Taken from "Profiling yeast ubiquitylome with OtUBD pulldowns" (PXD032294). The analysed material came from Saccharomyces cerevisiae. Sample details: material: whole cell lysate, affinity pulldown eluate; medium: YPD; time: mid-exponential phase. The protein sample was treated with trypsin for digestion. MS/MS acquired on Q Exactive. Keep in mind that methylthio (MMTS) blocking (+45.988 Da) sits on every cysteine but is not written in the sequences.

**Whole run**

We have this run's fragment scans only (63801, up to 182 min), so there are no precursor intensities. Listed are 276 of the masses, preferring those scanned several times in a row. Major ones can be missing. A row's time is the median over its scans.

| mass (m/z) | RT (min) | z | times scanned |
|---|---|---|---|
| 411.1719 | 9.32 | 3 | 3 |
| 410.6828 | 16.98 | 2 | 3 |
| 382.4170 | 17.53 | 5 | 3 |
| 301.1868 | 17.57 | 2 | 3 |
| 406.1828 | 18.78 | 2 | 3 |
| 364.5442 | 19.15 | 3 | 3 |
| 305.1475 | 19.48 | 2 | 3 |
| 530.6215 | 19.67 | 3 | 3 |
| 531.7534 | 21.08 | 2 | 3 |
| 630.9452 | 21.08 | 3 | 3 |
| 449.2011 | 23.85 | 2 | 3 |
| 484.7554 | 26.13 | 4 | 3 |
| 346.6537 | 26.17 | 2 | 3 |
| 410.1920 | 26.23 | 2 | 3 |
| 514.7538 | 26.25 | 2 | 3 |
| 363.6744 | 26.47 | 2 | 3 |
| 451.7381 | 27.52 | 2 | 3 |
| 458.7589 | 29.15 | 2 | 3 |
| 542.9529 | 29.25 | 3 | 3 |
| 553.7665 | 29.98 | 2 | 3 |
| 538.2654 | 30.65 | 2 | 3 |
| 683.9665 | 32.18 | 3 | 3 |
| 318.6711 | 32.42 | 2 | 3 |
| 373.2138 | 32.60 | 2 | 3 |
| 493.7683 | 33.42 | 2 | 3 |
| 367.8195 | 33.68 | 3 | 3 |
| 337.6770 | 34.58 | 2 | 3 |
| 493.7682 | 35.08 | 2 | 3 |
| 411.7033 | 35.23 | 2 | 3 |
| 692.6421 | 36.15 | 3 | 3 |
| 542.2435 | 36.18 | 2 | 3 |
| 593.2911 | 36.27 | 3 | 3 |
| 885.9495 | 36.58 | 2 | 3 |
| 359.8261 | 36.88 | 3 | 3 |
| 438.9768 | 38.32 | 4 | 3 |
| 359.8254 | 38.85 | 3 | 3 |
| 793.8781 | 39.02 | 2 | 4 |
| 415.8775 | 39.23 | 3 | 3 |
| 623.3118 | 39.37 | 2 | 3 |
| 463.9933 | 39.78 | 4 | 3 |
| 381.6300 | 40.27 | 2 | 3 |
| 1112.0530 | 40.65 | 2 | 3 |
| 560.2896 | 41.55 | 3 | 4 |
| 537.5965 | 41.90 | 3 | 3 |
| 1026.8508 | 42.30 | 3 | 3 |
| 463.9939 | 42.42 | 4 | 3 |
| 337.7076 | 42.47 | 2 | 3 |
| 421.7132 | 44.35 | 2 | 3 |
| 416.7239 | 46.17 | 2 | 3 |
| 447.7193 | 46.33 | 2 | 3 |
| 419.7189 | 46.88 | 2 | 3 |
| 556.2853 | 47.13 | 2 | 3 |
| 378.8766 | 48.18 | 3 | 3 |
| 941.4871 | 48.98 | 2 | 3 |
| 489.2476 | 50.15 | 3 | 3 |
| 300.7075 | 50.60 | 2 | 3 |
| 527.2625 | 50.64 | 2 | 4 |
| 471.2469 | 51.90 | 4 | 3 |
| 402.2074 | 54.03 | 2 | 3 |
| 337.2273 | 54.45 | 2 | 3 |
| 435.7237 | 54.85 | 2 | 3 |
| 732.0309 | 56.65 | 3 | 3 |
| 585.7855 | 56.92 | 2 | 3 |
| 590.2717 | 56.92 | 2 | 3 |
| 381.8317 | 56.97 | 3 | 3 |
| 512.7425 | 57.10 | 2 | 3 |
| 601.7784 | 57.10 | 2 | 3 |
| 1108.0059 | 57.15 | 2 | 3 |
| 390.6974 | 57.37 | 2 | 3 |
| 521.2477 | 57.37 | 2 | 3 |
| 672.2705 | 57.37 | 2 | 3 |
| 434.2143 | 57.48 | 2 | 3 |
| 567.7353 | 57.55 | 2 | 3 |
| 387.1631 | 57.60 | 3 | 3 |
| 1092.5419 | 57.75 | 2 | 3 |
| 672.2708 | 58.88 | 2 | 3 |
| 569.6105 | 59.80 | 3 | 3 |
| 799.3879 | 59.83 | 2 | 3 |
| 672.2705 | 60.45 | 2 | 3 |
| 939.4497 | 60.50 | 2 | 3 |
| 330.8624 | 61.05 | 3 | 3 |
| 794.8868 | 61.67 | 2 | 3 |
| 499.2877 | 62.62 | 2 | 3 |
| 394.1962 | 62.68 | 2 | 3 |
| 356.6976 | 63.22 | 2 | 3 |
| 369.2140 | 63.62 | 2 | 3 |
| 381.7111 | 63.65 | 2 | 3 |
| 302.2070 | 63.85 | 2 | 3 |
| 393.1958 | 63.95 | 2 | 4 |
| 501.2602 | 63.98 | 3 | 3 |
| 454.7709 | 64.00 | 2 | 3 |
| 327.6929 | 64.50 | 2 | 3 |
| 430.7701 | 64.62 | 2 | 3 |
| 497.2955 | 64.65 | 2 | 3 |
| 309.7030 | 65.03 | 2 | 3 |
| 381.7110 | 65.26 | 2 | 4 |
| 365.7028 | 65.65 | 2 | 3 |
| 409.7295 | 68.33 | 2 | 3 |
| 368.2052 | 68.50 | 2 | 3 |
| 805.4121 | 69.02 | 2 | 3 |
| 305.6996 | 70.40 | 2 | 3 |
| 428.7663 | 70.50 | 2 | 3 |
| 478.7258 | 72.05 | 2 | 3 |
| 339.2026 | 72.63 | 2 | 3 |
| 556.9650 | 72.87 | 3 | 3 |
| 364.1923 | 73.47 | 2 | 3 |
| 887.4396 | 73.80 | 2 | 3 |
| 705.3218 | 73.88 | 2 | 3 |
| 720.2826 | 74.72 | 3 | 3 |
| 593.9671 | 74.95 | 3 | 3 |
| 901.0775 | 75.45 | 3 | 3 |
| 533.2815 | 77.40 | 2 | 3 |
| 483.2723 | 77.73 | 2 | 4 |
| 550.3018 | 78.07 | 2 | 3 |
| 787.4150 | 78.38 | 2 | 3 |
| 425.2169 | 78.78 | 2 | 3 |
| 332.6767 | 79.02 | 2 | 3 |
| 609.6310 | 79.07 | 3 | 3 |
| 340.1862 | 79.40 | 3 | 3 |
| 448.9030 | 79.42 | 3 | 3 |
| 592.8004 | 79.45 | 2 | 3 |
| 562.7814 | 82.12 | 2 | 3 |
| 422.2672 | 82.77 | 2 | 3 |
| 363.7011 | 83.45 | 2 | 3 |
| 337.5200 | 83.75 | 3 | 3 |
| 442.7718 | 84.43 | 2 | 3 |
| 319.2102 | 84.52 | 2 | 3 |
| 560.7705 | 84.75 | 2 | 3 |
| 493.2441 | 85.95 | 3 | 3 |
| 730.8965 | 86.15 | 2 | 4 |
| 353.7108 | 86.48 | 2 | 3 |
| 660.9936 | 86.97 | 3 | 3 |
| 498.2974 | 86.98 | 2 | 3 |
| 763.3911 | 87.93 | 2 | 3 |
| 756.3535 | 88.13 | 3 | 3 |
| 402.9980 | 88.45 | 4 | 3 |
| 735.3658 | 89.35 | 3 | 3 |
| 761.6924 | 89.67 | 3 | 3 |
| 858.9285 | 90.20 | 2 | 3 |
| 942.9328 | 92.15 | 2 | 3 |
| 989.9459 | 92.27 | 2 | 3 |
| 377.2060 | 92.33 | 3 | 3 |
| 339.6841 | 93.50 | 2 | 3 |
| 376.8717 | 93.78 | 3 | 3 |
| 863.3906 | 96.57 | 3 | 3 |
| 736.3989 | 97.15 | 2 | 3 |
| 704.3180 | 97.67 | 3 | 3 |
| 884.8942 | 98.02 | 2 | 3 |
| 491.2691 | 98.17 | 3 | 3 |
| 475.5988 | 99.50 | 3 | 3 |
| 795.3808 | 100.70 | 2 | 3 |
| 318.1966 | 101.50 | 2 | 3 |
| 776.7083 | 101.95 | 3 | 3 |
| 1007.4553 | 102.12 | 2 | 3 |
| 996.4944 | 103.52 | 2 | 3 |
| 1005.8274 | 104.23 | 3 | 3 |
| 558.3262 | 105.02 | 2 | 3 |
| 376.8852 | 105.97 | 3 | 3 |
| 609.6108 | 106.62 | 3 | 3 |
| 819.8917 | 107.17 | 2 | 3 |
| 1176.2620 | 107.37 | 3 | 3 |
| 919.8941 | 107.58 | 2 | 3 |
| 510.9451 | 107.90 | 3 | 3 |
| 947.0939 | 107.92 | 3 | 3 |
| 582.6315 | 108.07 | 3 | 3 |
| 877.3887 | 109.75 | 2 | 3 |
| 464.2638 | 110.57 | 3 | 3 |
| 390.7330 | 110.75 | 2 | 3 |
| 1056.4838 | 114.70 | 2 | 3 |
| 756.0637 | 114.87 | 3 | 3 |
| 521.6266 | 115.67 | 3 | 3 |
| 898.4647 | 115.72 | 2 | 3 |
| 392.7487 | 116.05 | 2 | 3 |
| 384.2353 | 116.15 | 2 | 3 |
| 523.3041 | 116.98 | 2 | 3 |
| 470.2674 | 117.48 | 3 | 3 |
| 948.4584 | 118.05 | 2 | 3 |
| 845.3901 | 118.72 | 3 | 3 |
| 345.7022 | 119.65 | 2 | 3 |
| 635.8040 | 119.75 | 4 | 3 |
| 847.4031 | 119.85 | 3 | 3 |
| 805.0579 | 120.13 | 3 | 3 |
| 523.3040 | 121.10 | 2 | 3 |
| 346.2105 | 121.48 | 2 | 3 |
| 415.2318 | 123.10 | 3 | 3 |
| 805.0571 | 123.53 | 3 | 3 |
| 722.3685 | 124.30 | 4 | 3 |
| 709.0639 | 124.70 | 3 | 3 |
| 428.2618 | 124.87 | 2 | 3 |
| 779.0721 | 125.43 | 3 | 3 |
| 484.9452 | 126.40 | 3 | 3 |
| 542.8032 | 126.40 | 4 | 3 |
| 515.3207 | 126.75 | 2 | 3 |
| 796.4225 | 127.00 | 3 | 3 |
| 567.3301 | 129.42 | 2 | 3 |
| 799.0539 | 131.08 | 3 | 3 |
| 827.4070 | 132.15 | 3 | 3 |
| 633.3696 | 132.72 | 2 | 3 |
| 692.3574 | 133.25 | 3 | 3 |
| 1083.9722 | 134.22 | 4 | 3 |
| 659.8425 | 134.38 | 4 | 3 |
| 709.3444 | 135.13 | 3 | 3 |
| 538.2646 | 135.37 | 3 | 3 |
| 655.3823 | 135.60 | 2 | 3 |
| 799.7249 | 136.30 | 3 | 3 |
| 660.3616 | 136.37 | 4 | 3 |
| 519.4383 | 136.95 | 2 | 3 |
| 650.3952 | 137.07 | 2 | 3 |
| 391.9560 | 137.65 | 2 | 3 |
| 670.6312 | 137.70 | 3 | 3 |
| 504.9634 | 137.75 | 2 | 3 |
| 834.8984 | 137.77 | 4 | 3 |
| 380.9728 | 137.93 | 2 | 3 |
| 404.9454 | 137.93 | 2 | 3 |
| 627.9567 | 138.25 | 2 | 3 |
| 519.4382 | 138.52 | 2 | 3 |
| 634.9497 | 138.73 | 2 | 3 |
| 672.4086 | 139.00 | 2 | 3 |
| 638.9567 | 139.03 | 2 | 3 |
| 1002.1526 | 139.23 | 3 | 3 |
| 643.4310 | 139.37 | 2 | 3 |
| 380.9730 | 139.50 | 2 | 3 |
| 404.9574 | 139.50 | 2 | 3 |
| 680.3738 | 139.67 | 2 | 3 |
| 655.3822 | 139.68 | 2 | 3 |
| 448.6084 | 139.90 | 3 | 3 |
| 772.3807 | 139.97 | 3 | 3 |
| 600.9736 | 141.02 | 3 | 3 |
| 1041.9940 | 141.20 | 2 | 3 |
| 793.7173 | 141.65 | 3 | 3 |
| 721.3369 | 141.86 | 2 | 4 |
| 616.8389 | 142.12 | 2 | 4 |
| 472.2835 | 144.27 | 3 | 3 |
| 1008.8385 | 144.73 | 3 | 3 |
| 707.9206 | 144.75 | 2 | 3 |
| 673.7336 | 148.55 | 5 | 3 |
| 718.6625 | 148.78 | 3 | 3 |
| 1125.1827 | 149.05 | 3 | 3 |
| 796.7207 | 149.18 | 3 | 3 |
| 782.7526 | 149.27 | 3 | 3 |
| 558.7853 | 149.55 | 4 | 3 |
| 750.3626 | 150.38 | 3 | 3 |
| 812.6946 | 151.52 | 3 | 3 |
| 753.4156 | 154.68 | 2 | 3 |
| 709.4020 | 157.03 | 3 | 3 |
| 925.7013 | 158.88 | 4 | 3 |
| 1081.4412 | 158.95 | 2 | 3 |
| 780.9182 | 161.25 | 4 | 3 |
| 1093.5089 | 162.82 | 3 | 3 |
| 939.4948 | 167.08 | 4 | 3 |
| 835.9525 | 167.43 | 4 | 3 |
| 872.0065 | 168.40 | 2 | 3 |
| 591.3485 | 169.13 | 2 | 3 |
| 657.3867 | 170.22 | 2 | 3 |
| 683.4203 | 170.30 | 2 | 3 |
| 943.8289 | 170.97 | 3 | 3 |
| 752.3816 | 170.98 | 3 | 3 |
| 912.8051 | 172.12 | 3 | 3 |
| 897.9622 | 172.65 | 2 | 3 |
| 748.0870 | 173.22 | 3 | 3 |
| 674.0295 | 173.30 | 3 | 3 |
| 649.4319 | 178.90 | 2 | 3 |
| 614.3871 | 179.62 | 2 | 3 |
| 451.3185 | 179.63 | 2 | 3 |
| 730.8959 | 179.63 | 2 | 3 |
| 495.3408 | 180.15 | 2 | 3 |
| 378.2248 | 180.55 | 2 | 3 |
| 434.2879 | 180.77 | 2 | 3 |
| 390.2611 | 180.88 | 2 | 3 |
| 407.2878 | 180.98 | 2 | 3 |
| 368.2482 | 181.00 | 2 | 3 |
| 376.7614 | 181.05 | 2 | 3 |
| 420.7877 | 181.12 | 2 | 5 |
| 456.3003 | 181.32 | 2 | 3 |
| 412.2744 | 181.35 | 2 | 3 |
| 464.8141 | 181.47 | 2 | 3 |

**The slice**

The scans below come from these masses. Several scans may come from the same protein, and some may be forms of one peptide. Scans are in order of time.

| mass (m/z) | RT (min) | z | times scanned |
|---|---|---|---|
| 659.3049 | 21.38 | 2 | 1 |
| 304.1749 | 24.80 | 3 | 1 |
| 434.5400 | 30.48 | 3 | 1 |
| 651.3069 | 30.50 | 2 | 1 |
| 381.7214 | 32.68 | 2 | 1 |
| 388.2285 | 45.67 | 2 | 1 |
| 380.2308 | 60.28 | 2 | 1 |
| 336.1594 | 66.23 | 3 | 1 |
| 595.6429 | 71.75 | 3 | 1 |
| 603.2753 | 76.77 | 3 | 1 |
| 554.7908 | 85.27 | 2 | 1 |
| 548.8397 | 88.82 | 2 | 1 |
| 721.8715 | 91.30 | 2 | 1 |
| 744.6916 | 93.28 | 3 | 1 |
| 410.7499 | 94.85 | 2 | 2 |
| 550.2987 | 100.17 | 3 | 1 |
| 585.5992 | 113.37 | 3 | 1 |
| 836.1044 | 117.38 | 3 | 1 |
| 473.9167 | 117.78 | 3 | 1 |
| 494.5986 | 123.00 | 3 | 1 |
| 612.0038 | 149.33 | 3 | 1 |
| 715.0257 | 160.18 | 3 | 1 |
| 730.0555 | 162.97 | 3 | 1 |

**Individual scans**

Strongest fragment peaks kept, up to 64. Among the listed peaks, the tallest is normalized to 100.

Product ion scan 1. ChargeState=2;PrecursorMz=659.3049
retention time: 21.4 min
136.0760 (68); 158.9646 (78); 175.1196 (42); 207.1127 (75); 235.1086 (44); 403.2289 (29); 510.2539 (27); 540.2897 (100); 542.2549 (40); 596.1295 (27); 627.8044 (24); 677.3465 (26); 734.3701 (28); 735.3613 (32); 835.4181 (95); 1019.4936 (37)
Fragment ions: 175.12 [y1] | 403.23 [y3] | 540.29 [y4] | 677.35 [y5] | 734.37 [y6] | 835.42 [y7] | 542.25 [y9++] | 235.11 [b2] | 510.25 [y9-CH4SO++] | 207.11 [a2] | 136.08 [immonium Y]
Top candidate: YATM[Oxidation]TGHHVER - high
From: Isoleucine--tRNA ligase, cytoplasmic (ILS1, P09436)

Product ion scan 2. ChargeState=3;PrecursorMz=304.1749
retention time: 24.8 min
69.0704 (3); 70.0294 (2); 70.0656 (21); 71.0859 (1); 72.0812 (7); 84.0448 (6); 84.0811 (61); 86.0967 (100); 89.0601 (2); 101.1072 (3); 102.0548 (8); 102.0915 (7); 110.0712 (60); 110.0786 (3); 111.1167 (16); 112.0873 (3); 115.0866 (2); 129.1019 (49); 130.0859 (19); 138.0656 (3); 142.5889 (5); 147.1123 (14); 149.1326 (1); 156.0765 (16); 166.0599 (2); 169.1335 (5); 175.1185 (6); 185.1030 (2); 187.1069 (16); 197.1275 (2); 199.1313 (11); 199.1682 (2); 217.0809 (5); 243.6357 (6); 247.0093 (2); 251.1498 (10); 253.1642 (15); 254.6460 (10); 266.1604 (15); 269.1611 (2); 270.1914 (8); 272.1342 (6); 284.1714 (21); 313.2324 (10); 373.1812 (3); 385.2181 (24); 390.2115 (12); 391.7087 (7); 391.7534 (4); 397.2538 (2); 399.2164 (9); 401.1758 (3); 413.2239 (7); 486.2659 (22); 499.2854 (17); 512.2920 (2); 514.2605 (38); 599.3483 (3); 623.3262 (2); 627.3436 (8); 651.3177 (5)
Fragment ions: 147.11 [y1] | 284.17 [y2] | 142.59 [y2++] | 397.25 [y3] | 199.13 [y3++] | 399.22 [y6++] | 270.19 [b2] | 385.22 [b3] | 514.26 [b4] | 627.34 [b5] | 129.10 [y1-H2O] | 130.09 [y1-NH3] | 266.16 [y2-H2O] | 254.65 [y4-H2O++] | 390.21 [y6-H2O++] | 253.16 [b2-NH3] | 486.27 [a4] | 599.35 [a5] | 251.15 [internal LH] | 272.13 [internal RD] | 401.18 [internal RDE] | 84.04 [immonium E-H2O] | 84.08 [immonium K-NH3] | 86.10 [immonium L/I] | 101.11 [immonium K] | 102.05 [immonium E] | 110.07 [immonium H] | 112.09 [immonium R-NH3]
Top candidate: LRDELHK - high
From: ERAD-associated E3 ubiquitin-protein ligase DOA10 (SSM4, P40318)

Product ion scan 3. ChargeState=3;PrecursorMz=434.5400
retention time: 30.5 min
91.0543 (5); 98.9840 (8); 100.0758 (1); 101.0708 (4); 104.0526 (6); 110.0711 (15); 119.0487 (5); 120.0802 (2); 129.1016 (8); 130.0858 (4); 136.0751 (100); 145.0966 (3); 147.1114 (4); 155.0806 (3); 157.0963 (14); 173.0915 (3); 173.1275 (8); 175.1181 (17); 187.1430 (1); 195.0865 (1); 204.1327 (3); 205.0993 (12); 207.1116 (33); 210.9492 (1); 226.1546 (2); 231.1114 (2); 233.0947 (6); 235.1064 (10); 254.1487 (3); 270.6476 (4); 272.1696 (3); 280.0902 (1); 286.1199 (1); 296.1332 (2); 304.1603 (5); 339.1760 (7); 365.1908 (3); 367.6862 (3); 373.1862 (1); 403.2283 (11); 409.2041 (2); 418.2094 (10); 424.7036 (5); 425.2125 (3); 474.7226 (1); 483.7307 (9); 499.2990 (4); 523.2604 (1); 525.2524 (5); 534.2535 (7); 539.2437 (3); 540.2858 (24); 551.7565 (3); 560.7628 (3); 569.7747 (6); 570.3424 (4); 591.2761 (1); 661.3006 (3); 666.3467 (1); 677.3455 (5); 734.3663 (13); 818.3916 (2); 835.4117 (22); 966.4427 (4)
Against scan 1, the neutral mass is about 16.00 Da lighter. Shared peaks include that scan's b2, y1, y3, y4, y5, y6 and y7. Shifted by that mass, divided by the ion's charge: scan 1's y9++ to 534.25.
Fragment ions: 175.12 [y1] | 304.16 [y2] | 403.23 [y3] | 540.29 [y4] | 270.65 [y4++] | 677.35 [y5] | 339.18 [y5++] | 734.37 [y6] | 367.69 [y6++] | 835.41 [y7] | 418.21 [y7++] | 483.73 [y8++] | 534.25 [y9++] | 569.77 [y10++] | 235.11 [b2] | 523.26 [y4-NH3] | 818.39 [y7-NH3] | 409.20 [y7-H2O++] | 474.72 [y8-H2O++] | 525.25 [y9-H2O++] | 560.76 [y10-H2O++] | 207.11 [a2] | 145.10 [internal AT-CO] | 155.08 [internal AT-H2O] | 173.09 [internal AT] | 195.09 [internal GH] | 205.10 [internal TM-CO] | 233.09 [internal TM] | 296.13 [internal TGH] | 104.05 [immonium M] | 110.07 [immonium H] | 136.08 [immonium Y]
Top candidate: YATMTGHHVER - high
From: Isoleucine--tRNA ligase, cytoplasmic (ILS1, P09436)

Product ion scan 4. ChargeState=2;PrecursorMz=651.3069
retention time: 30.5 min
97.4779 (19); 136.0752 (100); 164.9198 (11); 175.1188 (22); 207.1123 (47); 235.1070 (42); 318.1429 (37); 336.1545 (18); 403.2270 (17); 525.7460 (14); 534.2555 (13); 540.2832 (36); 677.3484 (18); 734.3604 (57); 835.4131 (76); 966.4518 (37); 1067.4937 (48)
The same neutral mass as scan 3, at another charge and at about the same time. Shared peaks include scan 3's b2, y1, y3, y4, y5, y6, y7 and y9++.
Fragment ions: 175.12 [y1] | 403.23 [y3] | 540.28 [y4] | 677.35 [y5] | 734.36 [y6] | 835.41 [y7] | 966.45 [y8] | 1067.49 [y9] | 534.26 [y9++] | 235.11 [b2] | 336.15 [b3] | 525.75 [y9-NH3++] | 318.14 [b3-H2O] | 207.11 [a2] | 136.08 [immonium Y]
Top candidate: YATMTGHHVER - high
From: Isoleucine--tRNA ligase, cytoplasmic (ILS1, P09436)

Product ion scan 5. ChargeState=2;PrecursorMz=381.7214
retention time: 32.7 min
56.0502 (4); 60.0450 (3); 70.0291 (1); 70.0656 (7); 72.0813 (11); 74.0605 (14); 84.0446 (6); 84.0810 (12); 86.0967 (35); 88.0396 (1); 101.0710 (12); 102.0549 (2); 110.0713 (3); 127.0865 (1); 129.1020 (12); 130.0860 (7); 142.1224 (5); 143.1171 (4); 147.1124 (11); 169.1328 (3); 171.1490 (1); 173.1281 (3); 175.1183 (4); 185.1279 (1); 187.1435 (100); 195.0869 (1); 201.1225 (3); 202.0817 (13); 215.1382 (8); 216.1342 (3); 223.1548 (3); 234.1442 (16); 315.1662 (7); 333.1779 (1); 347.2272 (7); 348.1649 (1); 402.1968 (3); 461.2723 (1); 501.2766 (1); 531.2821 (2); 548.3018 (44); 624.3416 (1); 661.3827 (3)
Fragment ions: 147.11 [y1] | 234.14 [y2] | 347.23 [y3] | 461.27 [y4] | 548.30 [y5] | 661.38 [y6] | 215.14 [b2] | 129.10 [y1-H2O] | 130.09 [y1-NH3] | 216.13 [y2-H2O] | 74.06 [a1] | 187.14 [a2] | 173.13 [internal IS-CO] | 201.12 [internal IS] | 202.08 [internal SN] | 315.17 [internal ISN] | 402.20 [internal SNLS] | 60.05 [immonium S] | 84.08 [immonium K-NH3] | 86.10 [immonium L/I]
Top candidate: TISNLSK - high
From: Aldehyde reductase YPR1 (YPR1, Q12458)

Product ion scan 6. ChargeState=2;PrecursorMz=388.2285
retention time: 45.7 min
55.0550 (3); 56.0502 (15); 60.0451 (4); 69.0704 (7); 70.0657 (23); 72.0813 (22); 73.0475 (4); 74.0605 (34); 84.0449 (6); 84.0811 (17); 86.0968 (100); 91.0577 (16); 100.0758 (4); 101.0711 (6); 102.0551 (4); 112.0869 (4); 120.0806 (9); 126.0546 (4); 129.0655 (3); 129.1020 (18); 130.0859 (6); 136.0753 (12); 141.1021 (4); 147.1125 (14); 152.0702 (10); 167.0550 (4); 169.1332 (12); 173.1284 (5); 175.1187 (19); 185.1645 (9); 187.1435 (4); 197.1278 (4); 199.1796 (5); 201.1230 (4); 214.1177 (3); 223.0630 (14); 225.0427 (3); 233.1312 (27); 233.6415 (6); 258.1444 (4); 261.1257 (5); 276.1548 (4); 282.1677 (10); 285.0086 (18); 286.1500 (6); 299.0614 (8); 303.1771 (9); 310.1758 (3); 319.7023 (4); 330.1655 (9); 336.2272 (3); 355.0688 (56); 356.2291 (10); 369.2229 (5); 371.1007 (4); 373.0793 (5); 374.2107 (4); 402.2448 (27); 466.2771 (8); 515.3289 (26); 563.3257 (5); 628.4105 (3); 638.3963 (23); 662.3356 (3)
Fragment ions: 175.12 [y1] | 515.33 [y5] | 628.41 [y6] | 261.13 [b2] | 197.13 [b2-CH4SO] | 233.13 [a2] | 356.23 [precursor-CH4SO++] | 72.08 [immonium V] | 86.10 [immonium L/I] | 112.09 [immonium R-NH3]
Top candidate: M[Oxidation]IVVAAR - fairly high
From: RQC trigger complex helicase SLH1 (SLH1, P53327)

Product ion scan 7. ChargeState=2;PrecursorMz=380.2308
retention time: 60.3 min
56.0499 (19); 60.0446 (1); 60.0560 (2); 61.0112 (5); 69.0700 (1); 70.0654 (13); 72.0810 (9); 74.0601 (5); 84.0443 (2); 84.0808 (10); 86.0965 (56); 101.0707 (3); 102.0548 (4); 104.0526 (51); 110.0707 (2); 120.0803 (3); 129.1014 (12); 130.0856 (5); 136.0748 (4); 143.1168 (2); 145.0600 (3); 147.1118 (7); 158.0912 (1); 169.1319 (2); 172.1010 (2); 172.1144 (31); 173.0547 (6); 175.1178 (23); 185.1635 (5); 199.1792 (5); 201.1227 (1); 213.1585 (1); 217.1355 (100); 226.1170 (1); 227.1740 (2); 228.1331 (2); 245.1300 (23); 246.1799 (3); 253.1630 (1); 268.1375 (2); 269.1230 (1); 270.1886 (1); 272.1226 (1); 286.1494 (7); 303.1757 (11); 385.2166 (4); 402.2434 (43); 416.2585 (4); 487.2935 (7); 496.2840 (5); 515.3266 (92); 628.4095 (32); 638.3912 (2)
Compared with scan 6, this peptide measures about 16.00 Da lighter. Shared peaks include scan 6's y1, y5 and y6. Shifted by that mass: scan 6's b2 to 245.13.
Fragment ions: 175.12 [y1] | 416.26 [y4] | 515.33 [y5] | 628.41 [y6] | 245.13 [b2] | 158.09 [y1-NH3] | 217.14 [a2] | 185.16 [internal IV-CO] | 213.16 [internal IV] | 72.08 [immonium V] | 86.10 [immonium L/I] | 104.05 [immonium M]
Top candidate: MIVVAAR - fairly high
From: RQC trigger complex helicase SLH1 (SLH1, P53327)

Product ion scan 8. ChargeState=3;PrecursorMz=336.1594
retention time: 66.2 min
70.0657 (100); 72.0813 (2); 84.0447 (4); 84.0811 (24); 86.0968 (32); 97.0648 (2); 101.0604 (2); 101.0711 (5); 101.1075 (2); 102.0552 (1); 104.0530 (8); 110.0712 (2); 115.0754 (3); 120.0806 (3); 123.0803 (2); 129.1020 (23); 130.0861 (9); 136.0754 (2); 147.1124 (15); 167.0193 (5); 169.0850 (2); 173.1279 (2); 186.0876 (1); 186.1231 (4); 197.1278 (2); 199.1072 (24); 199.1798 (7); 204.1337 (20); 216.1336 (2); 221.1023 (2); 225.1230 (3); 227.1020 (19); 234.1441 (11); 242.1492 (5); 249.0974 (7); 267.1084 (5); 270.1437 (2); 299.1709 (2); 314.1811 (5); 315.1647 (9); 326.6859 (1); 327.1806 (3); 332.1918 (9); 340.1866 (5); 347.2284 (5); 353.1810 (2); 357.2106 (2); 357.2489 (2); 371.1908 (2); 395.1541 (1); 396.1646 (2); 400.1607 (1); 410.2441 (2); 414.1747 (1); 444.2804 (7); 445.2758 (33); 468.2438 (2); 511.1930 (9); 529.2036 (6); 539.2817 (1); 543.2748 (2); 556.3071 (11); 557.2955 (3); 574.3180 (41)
Fragment ions: 147.11 [y1] | 234.14 [y2] | 347.23 [y3] | 267.11 [b2] | 414.17 [b3] | 529.20 [b4] | 129.10 [y1-H2O] | 130.09 [y1-NH3] | 216.13 [y2-H2O] | 249.10 [b2-H2O] | 396.16 [b3-H2O] | 511.19 [b4-H2O] | 102.06 [a1] | 400.16 [internal HFD] | 84.04 [immonium E-H2O] | 84.08 [immonium K-NH3] | 86.10 [immonium L/I] | 101.11 [immonium K] | 104.05 [immonium M] | 110.07 [immonium H] | 120.08 [immonium F]
Top candidate: EHFDMLSK - high
From: Isoleucine--tRNA ligase, cytoplasmic (ILS1, P09436)

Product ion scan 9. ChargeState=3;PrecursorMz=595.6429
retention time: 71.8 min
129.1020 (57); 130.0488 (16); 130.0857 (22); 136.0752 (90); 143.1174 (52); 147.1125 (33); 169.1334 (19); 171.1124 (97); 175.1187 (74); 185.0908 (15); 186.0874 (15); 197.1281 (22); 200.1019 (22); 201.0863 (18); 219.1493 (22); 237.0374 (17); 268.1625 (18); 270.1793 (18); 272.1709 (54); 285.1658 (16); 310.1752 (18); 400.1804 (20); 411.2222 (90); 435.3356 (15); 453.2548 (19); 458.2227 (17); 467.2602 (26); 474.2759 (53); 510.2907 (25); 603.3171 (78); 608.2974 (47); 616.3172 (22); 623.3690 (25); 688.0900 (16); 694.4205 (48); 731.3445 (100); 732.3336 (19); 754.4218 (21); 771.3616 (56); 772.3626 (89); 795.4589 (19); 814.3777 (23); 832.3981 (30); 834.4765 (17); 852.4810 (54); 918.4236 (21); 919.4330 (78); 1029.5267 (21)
Fragment ions: 147.11 [y1] | 411.22 [y3] | 510.29 [y4] | 623.37 [y5] | 795.46 [y7] | 852.48 [y8] | 285.17 [b3] | 453.25 [b5] | 616.32 [b6] | 731.34 [b7] | 832.40 [b8] | 129.10 [y1-H2O] | 130.09 [y1-NH3] | 834.48 [y8-H2O] | 814.38 [b8-H2O] | 458.22 [b9-H2O++] | 136.08 [immonium Y]
Top candidate: AGRPAYDTTGTAIVYTK - high
From: RQC trigger complex helicase SLH1 (SLH1, P53327)
Apparently also in the isolation window: AVVFYSSASTR, 2+, precursor 594.31. Ions: 171.11 [b2] | 175.12 [y1] | 270.18 [b3] | 608.30 [y6] | 771.36 [y7] | 918.42 [y8]

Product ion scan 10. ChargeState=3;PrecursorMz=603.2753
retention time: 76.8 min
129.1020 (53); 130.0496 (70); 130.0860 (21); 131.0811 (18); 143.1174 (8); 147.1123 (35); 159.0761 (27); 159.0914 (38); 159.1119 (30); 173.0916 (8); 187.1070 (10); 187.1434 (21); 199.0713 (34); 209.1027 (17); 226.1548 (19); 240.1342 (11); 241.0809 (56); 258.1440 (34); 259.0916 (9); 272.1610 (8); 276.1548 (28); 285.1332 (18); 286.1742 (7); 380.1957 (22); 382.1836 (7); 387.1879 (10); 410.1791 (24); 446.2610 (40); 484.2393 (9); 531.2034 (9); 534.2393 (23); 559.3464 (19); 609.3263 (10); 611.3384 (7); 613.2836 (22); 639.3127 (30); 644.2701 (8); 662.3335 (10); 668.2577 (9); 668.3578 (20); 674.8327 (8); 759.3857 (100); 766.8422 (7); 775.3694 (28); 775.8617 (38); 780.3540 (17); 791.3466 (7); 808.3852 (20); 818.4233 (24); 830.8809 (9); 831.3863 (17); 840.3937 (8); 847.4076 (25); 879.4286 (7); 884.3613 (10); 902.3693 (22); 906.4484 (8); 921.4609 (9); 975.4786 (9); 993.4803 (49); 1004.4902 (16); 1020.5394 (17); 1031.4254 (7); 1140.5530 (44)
Fragment ions: 147.11 [y1] | 276.15 [y2] | 534.24 [y4] | 662.33 [y5] | 759.39 [y6] | 380.20 [y6++] | 906.45 [y7] | 993.48 [y8] | 1140.55 [y9] | 639.31 [y10++] | 674.83 [y11++] | 775.37 [y13++] | 130.05 [b1] | 259.09 [b2] | 531.20 [b5] | 668.26 [b6] | 902.37 [b8] | 766.84 [b13++] | 129.10 [y1-H2O] | 130.09 [y1-NH3] | 258.14 [y2-H2O] | 387.19 [y3-H2O] | 975.48 [y8-H2O] | 830.88 [y14-H2O++] | 241.08 [b2-H2O] | 884.36 [b8-H2O] | 1031.43 [b9-H2O] | 209.10 [internal AH] | 226.15 [internal PK] | 285.13 [internal HF] | 410.18 [internal SNAH] | 484.24 [internal PKEE] | 613.28 [internal PKEEE] | 831.39 [y14-H2O++ isotope]
Top candidate: [Acetyl]-SESNAHFSFPKEEEK - high
From: Isoleucine--tRNA ligase, cytoplasmic (ILS1, P09436)

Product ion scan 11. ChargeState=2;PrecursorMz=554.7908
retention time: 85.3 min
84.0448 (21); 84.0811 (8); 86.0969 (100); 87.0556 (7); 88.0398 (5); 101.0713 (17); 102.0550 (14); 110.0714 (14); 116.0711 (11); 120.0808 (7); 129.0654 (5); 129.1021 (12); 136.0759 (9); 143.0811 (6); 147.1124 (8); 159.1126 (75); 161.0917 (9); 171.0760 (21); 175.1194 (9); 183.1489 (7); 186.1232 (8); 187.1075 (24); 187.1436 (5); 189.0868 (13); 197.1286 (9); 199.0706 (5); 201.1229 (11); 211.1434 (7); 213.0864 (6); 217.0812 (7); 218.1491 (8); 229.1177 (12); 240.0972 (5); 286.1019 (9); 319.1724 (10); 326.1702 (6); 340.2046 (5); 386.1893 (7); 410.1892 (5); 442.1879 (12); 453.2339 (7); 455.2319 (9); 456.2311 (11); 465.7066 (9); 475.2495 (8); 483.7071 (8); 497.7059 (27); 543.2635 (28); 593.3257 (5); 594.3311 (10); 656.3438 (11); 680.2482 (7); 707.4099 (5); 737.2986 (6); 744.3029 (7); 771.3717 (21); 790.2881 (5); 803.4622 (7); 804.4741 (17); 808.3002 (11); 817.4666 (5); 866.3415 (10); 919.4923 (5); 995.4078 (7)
Fragment ions: 175.12 [y1] | 319.17 [y3] | 456.23 [y4] | 543.26 [y5] | 656.34 [y6] | 771.37 [y7] | 386.19 [y7++] | 453.23 [b4] | 84.04 [a1] | 197.13 [a2] | 86.10 [immonium L/I] | 88.04 [immonium D] | 101.07 [immonium Q] | 110.07 [immonium H]
Top candidate: [Gln->pyro-Glu]-QIIDISHGSR - high
From: ERAD-associated E3 ubiquitin-protein ligase DOA10 (SSM4, P40318)

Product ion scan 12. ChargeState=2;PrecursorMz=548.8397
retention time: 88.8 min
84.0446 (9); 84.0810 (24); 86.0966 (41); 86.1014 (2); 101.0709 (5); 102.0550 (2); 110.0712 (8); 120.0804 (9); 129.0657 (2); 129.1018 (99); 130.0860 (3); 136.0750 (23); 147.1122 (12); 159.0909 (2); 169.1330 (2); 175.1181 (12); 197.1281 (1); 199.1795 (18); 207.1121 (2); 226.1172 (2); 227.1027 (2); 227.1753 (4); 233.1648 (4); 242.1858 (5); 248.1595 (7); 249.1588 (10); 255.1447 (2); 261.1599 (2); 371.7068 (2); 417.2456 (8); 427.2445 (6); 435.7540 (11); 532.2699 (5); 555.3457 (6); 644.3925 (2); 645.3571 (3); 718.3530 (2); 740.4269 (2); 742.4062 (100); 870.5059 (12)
Fragment ions: 175.12 [y1] | 417.25 [y3] | 532.27 [y4] | 645.36 [y5] | 742.41 [y6] | 371.71 [y6++] | 870.51 [y7] | 435.75 [y7++] | 227.18 [b2] | 427.24 [y7-NH3++] | 199.18 [a2] | 242.19 [internal LK] | 84.04 [immonium E-H2O] | 84.08 [immonium K-NH3] | 86.10 [immonium L/I] | 102.06 [immonium E]
Top candidate: LLKPLDLER - high
From: ERAD-associated E3 ubiquitin-protein ligase DOA10 (SSM4, P40318)

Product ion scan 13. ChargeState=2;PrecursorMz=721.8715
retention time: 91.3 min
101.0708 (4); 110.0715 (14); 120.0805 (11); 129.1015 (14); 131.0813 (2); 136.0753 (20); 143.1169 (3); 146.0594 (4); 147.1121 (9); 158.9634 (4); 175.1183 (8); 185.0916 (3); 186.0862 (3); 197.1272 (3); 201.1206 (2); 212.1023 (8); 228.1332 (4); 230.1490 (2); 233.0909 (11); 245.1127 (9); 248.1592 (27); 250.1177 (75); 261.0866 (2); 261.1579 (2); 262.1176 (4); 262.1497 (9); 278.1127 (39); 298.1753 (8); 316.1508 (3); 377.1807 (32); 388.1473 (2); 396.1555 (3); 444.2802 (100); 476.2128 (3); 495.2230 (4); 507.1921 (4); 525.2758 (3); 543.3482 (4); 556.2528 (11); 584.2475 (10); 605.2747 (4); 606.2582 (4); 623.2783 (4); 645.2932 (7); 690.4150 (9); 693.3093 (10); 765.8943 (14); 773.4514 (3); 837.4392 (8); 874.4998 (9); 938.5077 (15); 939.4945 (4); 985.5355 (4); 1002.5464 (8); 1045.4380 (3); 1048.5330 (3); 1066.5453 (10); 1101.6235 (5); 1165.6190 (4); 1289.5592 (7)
Fragment ions: 147.11 [y1] | 248.16 [y2] | 444.28 [y4] | 543.35 [y5] | 690.42 [y6] | 1066.55 [y9] | 1165.62 [y10] | 278.11 [b2] | 377.18 [b3] | 129.10 [y1-H2O] | 230.15 [y2-H2O] | 773.45 [y7-CH4SO] | 874.50 [y8-CH4SO] | 1048.53 [y9-H2O] | 1101.62 [y10-CH4SO] | 261.09 [b2-NH3] | 250.12 [a2] | 197.13 [internal VP] | 201.12 [internal VT] | 228.13 [internal VQ] | 298.18 [internal PVT] | 396.16 [internal TM[Oxidation]F] | 476.21 [internal VQTM[Oxidation]] | 495.22 [internal TM[Oxidation]FV] | 101.07 [immonium Q] | 120.08 [immonium F] | 136.08 [immonium Y]
Top candidate: NYVQTM[Oxidation]FVPVTK - high
From: ERAD-associated E3 ubiquitin-protein ligase DOA10 (SSM4, P40318)

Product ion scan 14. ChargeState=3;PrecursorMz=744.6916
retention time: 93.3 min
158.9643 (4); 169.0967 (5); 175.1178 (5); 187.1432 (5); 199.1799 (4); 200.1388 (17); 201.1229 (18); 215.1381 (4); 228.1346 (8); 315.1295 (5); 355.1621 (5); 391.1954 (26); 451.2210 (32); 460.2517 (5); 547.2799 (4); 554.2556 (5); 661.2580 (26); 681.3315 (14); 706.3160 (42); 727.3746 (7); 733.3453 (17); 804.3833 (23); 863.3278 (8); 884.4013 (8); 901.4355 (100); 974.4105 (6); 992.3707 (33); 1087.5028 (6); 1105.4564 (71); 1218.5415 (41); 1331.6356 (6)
Fragment ions: 547.28 [y5] | 733.35 [y7] | 804.38 [y8] | 901.44 [y9] | 451.22 [y9++] | 863.33 [b7] | 992.37 [b8] | 1105.46 [b9] | 1218.54 [b10] | 1331.64 [b11] | 884.40 [y9-NH3] | 169.10 [internal PA] | 315.13 [internal ADQ] | 355.16 [internal PAAD] | 554.26 [internal PAADQA]
Top candidate: MSYNTHEEIIIPAADQASNK - fairly high
From: RQC trigger complex helicase SLH1 (SLH1, P53327)

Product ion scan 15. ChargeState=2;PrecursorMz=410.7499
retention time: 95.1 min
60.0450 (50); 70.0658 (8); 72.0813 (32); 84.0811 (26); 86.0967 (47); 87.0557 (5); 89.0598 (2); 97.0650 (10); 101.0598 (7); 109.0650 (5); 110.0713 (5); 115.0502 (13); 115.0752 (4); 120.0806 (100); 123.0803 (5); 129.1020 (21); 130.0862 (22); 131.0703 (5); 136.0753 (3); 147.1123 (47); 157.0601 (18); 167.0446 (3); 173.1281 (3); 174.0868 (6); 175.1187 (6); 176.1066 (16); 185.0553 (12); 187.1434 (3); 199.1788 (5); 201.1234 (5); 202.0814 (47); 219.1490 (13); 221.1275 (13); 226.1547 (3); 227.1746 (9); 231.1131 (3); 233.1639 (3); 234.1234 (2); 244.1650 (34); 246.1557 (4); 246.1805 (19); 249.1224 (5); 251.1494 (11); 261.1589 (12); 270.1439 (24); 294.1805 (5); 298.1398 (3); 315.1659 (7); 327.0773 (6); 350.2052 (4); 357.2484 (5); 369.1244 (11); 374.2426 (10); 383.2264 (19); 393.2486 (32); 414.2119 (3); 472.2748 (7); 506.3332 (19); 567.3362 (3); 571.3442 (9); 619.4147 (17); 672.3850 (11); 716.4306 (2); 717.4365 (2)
Fragment ions: 147.11 [y1] | 246.18 [y2] | 393.25 [y3] | 506.33 [y4] | 619.41 [y5] | 202.08 [b2] | 315.17 [b3] | 129.10 [y1-H2O] | 130.09 [y1-NH3] | 716.43 [y6-NH3] | 185.06 [b2-NH3] | 298.14 [b3-NH3] | 60.05 [a1] | 174.09 [a2] | 199.18 [internal LL-CO] | 227.17 [internal LL] | 233.16 [internal LF-CO] | 261.16 [internal LF] | 374.24 [internal LLF] | 72.08 [immonium V] | 84.08 [immonium K-NH3] | 86.10 [immonium L/I] | 87.06 [immonium N] | 120.08 [immonium F]
Top candidate: SNLLFVK - fairly high
From: Ubiquitin carboxyl-terminal hydrolase 15 (UBP15, P50101)

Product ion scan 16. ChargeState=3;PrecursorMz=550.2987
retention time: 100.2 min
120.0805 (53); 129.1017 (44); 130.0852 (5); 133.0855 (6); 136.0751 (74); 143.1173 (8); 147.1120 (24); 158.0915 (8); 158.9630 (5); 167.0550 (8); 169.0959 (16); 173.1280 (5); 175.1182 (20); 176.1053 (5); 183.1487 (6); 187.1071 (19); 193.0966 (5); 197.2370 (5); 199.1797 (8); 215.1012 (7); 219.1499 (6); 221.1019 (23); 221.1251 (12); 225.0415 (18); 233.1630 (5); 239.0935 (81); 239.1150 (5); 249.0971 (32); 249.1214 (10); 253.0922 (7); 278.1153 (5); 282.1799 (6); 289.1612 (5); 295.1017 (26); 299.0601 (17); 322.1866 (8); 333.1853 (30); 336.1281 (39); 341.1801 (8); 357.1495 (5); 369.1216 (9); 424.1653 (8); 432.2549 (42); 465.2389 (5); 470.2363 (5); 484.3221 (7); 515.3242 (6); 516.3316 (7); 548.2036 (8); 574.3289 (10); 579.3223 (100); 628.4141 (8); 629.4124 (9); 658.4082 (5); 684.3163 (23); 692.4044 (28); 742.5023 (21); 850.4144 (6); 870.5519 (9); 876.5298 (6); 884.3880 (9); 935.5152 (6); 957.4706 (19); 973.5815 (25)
Fragment ions: 175.12 [y1] | 333.19 [y3] | 432.25 [y4] | 579.32 [y5] | 692.40 [y6] | 876.53 [y8] | 973.58 [y9] | 249.10 [b2] | 336.13 [b3] | 548.20 [b5] | 957.47 [b9] | 158.09 [y1-NH3] | 470.24 [b9-H2O++] | 221.10 [a2] | 169.10 [internal PA] | 282.18 [internal PAL] | 341.18 [internal PDK] | 120.08 [immonium F]
Top candidate: [Gln->pyro-Glu]-QHSPDKPALIFVASR - high
From: RQC trigger complex helicase SLH1 (SLH1, P53327)

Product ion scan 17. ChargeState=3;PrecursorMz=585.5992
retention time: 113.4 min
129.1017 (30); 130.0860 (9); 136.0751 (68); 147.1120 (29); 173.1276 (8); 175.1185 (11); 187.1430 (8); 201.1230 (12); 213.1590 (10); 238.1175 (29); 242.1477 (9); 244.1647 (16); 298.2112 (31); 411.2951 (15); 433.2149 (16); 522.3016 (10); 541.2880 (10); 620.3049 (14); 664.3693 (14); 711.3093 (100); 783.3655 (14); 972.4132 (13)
Fragment ions: 147.11 [y1] | 620.30 [y5] | 783.37 [y6] | 433.21 [b3] | 711.31 [b5] | 972.41 [b7] | 129.10 [y1-H2O] | 130.09 [y1-NH3] | 136.08 [immonium Y]
Top candidate: RFEYDFNYDQMVK - fairly high
From: Ubiquitin carboxyl-terminal hydrolase 15 (UBP15, P50101)

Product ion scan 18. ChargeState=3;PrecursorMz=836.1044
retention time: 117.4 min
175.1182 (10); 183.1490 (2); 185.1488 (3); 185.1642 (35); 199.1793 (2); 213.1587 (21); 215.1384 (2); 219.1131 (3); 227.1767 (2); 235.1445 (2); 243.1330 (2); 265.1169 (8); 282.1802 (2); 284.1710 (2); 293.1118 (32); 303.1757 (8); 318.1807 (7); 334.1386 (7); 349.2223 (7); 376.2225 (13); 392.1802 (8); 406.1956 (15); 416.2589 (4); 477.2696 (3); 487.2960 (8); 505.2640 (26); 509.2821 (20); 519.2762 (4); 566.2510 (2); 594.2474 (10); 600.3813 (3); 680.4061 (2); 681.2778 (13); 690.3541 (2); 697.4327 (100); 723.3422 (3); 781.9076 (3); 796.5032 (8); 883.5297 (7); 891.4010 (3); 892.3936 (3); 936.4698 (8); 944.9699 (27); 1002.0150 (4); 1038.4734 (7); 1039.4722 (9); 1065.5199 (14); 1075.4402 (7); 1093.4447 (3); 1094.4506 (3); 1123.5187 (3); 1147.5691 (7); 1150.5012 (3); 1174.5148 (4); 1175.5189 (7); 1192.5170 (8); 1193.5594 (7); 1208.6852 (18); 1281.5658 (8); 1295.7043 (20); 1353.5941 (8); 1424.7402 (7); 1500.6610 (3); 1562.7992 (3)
Fragment ions: 175.12 [y1] | 303.18 [y2] | 416.26 [y3] | 487.30 [y4] | 600.38 [y5] | 697.43 [y6] | 349.22 [y6++] | 796.50 [y7] | 883.53 [y8] | 1295.70 [y12] | 1424.74 [y13] | 944.97 [y17++] | 1147.57 [y20++] | 213.16 [b2] | 376.22 [b3] | 505.26 [b4] | 680.41 [y6-NH3] | 936.47 [y17-NH3++] | 185.16 [a2] | 477.27 [a4] | 215.14 [internal EI-CO] | 243.13 [internal EI] | 265.12 [internal YE-CO] | 282.18 [internal PLA] | 293.11 [internal YE] | 392.18 [internal VYE] | 406.20 [internal YEI] | 594.25 [internal PTEHE] | 681.28 [internal PTEHES]
Top candidate: LVYEIPTEHESPNNSVPLALQR - high
From: Ubiquitin carboxyl-terminal hydrolase 15 (UBP15, P50101)

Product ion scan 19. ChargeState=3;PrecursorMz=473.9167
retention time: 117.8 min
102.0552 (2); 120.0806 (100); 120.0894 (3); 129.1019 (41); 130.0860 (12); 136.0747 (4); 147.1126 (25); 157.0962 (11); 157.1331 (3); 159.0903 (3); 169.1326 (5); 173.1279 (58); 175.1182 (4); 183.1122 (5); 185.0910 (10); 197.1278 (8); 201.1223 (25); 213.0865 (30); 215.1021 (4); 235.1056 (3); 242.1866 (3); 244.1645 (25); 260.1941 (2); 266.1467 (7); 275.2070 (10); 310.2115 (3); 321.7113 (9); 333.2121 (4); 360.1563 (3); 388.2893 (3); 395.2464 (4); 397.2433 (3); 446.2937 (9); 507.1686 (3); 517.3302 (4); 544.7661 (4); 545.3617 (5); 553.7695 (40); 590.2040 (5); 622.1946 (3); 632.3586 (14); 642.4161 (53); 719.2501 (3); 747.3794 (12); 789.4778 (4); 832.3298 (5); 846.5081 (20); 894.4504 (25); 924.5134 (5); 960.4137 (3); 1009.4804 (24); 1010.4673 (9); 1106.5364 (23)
Fragment ions: 147.11 [y1] | 275.21 [y2] | 388.29 [y3] | 517.33 [y4] | 632.36 [y5] | 747.38 [y6] | 894.45 [y7] | 1009.48 [y8] | 1106.54 [y9] | 553.77 [y9++] | 201.12 [b2] | 129.10 [y1-H2O] | 130.09 [y1-NH3] | 544.77 [y9-H2O++] | 183.11 [b2-H2O] | 173.13 [a2] | 185.09 [internal PD-CO] | 213.09 [internal PD] | 242.19 [internal LK] | 360.16 [internal PDF] | 507.17 [internal FDDE] | 590.20 [internal PDFDD] | 719.25 [internal PDFDDE] | 102.06 [immonium E] | 120.08 [immonium F]
Top candidate: ISLPDFDDELKK - high
From: RQC trigger complex helicase SLH1 (SLH1, P53327)

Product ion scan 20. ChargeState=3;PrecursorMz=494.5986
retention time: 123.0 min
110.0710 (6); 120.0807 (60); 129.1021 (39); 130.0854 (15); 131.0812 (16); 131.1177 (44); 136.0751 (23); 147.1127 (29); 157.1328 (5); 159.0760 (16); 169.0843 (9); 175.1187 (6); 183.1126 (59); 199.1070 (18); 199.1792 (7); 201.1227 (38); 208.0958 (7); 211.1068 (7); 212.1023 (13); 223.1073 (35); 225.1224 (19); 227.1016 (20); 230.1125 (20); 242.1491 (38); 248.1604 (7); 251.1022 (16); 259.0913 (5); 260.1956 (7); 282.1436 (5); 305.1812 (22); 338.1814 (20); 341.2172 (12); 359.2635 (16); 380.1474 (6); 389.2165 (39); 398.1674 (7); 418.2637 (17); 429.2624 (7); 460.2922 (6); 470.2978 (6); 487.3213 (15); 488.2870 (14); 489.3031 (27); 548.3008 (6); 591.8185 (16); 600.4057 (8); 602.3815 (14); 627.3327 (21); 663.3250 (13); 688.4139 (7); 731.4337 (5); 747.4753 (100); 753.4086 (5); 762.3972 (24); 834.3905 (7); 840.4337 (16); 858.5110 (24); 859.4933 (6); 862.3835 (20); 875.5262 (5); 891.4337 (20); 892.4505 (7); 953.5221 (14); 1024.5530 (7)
Fragment ions: no assignments
Top candidate: unidentified

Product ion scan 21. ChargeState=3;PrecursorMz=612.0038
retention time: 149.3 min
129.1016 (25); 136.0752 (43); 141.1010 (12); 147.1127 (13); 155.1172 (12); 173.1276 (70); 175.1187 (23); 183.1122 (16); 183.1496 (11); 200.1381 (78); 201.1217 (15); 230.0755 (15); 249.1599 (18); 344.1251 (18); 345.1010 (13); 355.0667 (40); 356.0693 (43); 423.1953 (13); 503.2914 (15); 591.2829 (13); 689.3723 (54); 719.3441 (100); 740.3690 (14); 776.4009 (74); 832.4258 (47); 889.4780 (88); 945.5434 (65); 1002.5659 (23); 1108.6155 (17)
Fragment ions: 175.12 [y1] | 503.29 [y4] | 689.37 [y5] | 776.40 [y6] | 889.48 [y7] | 1002.57 [y8] | 423.20 [b4] | 591.28 [b6] | 719.34 [b7] | 832.43 [b8] | 173.13 [internal IS-CO] | 183.11 [internal IS-H2O] | 201.12 [internal IS]
Top candidate: HGVEPAQLIISWSIQR - high
From: Aldehyde reductase YPR1 (YPR1, Q12458)

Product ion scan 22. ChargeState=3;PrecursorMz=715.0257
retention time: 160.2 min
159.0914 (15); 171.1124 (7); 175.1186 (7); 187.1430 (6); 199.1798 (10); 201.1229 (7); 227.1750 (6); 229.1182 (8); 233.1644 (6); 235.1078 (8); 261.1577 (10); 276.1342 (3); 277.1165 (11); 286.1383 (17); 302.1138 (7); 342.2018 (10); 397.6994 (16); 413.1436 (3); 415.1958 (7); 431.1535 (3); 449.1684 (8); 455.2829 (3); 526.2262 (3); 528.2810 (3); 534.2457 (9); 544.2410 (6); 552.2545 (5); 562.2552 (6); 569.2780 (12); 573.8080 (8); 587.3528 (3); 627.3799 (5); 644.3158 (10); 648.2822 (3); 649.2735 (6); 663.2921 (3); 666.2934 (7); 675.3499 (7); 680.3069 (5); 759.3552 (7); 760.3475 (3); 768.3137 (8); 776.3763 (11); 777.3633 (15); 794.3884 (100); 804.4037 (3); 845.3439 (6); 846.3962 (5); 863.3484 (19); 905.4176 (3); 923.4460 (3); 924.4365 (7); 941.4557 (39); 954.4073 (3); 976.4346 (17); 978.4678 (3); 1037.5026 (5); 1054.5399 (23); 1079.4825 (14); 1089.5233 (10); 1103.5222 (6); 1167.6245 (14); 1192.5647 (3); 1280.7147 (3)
Fragment ions: 261.16 [y2] | 569.28 [y5] | 794.39 [y7] | 397.70 [y7++] | 941.46 [y8] | 1054.54 [y9] | 1167.62 [y10] | 1280.71 [y11] | 171.11 [b2] | 286.14 [b3] | 562.26 [b5] | 863.35 [b7] | 976.43 [b8] | 1089.52 [b9] | 552.25 [y5-NH3] | 680.31 [y6-NH3] | 777.36 [y7-NH3] | 924.44 [y8-NH3] | 1037.50 [y9-NH3] | 978.47 [y16-NH3++] | 415.20 [b4-H2O] | 544.24 [b5-H2O] | 845.34 [b7-H2O] | 199.18 [internal IL-CO] | 201.12 [internal DI-CO] | 227.18 [internal IL] | 229.12 [internal DI] | 277.12 [internal FE] | 302.11 [internal WD] | 342.20 [internal DIL] | 413.14 [internal EWD-H2O] | 431.15 [internal EWD] | 449.17 [internal GDFE] | 455.28 [internal DILL] | 528.28 [internal WDIL] | 648.28 [internal PQGNHN] | 159.09 [immonium W]
Top candidate: IGDFEWDILLFPQGNHNK - high
From: Ubiquitin carboxyl-terminal hydrolase 15 (UBP15, P50101)

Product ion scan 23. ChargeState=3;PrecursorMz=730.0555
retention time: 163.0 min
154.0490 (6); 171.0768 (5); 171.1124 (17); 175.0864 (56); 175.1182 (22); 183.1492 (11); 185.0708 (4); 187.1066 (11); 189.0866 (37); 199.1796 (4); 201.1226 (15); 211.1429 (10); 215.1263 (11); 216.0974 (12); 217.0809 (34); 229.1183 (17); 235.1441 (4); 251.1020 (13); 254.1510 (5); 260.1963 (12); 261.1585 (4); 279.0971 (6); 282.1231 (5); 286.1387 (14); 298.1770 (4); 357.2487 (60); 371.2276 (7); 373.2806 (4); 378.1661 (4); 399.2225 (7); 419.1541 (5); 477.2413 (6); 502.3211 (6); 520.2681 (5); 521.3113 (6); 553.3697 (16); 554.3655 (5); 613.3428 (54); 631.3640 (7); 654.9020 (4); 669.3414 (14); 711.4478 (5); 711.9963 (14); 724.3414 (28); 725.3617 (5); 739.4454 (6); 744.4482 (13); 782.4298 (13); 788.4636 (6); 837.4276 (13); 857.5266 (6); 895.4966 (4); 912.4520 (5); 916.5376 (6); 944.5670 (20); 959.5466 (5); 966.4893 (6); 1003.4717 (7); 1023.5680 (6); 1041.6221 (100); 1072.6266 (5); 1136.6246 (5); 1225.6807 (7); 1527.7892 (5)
Fragment ions: 260.20 [y2] | 357.25 [y3] | 553.37 [y5] | 739.45 [y6] | 1136.62 [y9] | 1527.79 [y12] | 171.11 [b2] | 399.22 [b4] | 725.36 [b12++] | 959.55 [y8-CH4SO] | 1072.63 [y9-CH4SO] | 371.23 [a4]
Top candidate: LGLDYVDLYLM[Oxidation]HWPVPLK - fairly high
From: Aldehyde reductase YPR1 (YPR1, Q12458)

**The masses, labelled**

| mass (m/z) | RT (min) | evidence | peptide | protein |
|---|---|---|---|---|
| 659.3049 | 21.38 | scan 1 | YATM[Oxidation]TGHHVER | ILS1 |
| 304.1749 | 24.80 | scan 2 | LRDELHK | SSM4 |
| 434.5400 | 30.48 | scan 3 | YATMTGHHVER | ILS1 |
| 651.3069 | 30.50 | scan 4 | YATMTGHHVER | ILS1 |
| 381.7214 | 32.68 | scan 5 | TISNLSK | YPR1 |
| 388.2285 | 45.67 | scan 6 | M[Oxidation]IVVAAR | SLH1 |
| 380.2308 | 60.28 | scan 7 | MIVVAAR | SLH1 |
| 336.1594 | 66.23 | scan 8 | EHFDMLSK | ILS1 |
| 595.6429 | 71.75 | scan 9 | AGRPAYDTTGTAIVYTK | SLH1 |
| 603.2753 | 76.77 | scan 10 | [Acetyl]-SESNAHFSFPKEEEK | ILS1 |
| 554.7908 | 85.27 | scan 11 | [Gln->pyro-Glu]-QIIDISHGSR | SSM4 |
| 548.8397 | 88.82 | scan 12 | LLKPLDLER | SSM4 |
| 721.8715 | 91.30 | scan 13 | NYVQTM[Oxidation]FVPVTK | SSM4 |
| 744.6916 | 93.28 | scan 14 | MSYNTHEEIIIPAADQASNK | SLH1 |
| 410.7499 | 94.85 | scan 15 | SNLLFVK | UBP15 |
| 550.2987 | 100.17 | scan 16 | [Gln->pyro-Glu]-QHSPDKPALIFVASR | SLH1 |
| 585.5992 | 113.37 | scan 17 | RFEYDFNYDQMVK | UBP15 |
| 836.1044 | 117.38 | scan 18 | LVYEIPTEHESPNNSVPLALQR | UBP15 |
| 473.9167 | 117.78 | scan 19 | ISLPDFDDELKK | SLH1 |
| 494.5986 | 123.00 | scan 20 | no label | - |
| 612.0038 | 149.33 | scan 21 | HGVEPAQLIISWSIQR | YPR1 |
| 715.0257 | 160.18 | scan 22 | IGDFEWDILLFPQGNHNK | UBP15 |
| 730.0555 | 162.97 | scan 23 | LGLDYVDLYLM[Oxidation]HWPVPLK | YPR1 |

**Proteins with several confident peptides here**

- Scans 1, 3, 4, 8 and 10: 3 peptides of Isoleucine--tRNA ligase, cytoplasmic (ILS1, P09436). These scans cover residues 2-16, 70-80 and 1029-1036 of its 1072 residues.
- Scans 2, 11, 12 and 13: 4 peptides of ERAD-associated E3 ubiquitin-protein ligase DOA10 (SSM4, P40318). These scans cover residues 12-18, 904-915, 919-927 and 1241-1250 of its 1319 residues.
- Scans 5, 21 and 23: 3 peptides of Aldehyde reductase YPR1 (YPR1, Q12458). These scans cover residues 101-118, 242-257 and 287-293 of its 312 residues.
- Scans 6, 7, 9, 14, 16 and 19: 5 peptides of RQC trigger complex helicase SLH1 (SLH1, P53327). These scans cover residues 34-45, 243-262, 770-776, 1365-1379 and 1505-1521 of its 1967 residues.
- Scans 15, 17, 18 and 22: 4 peptides of Ubiquitin carboxyl-terminal hydrolase 15 (UBP15, P50101). These scans cover residues 64-81, 232-253, 399-411 and 772-778 of its 1230 residues.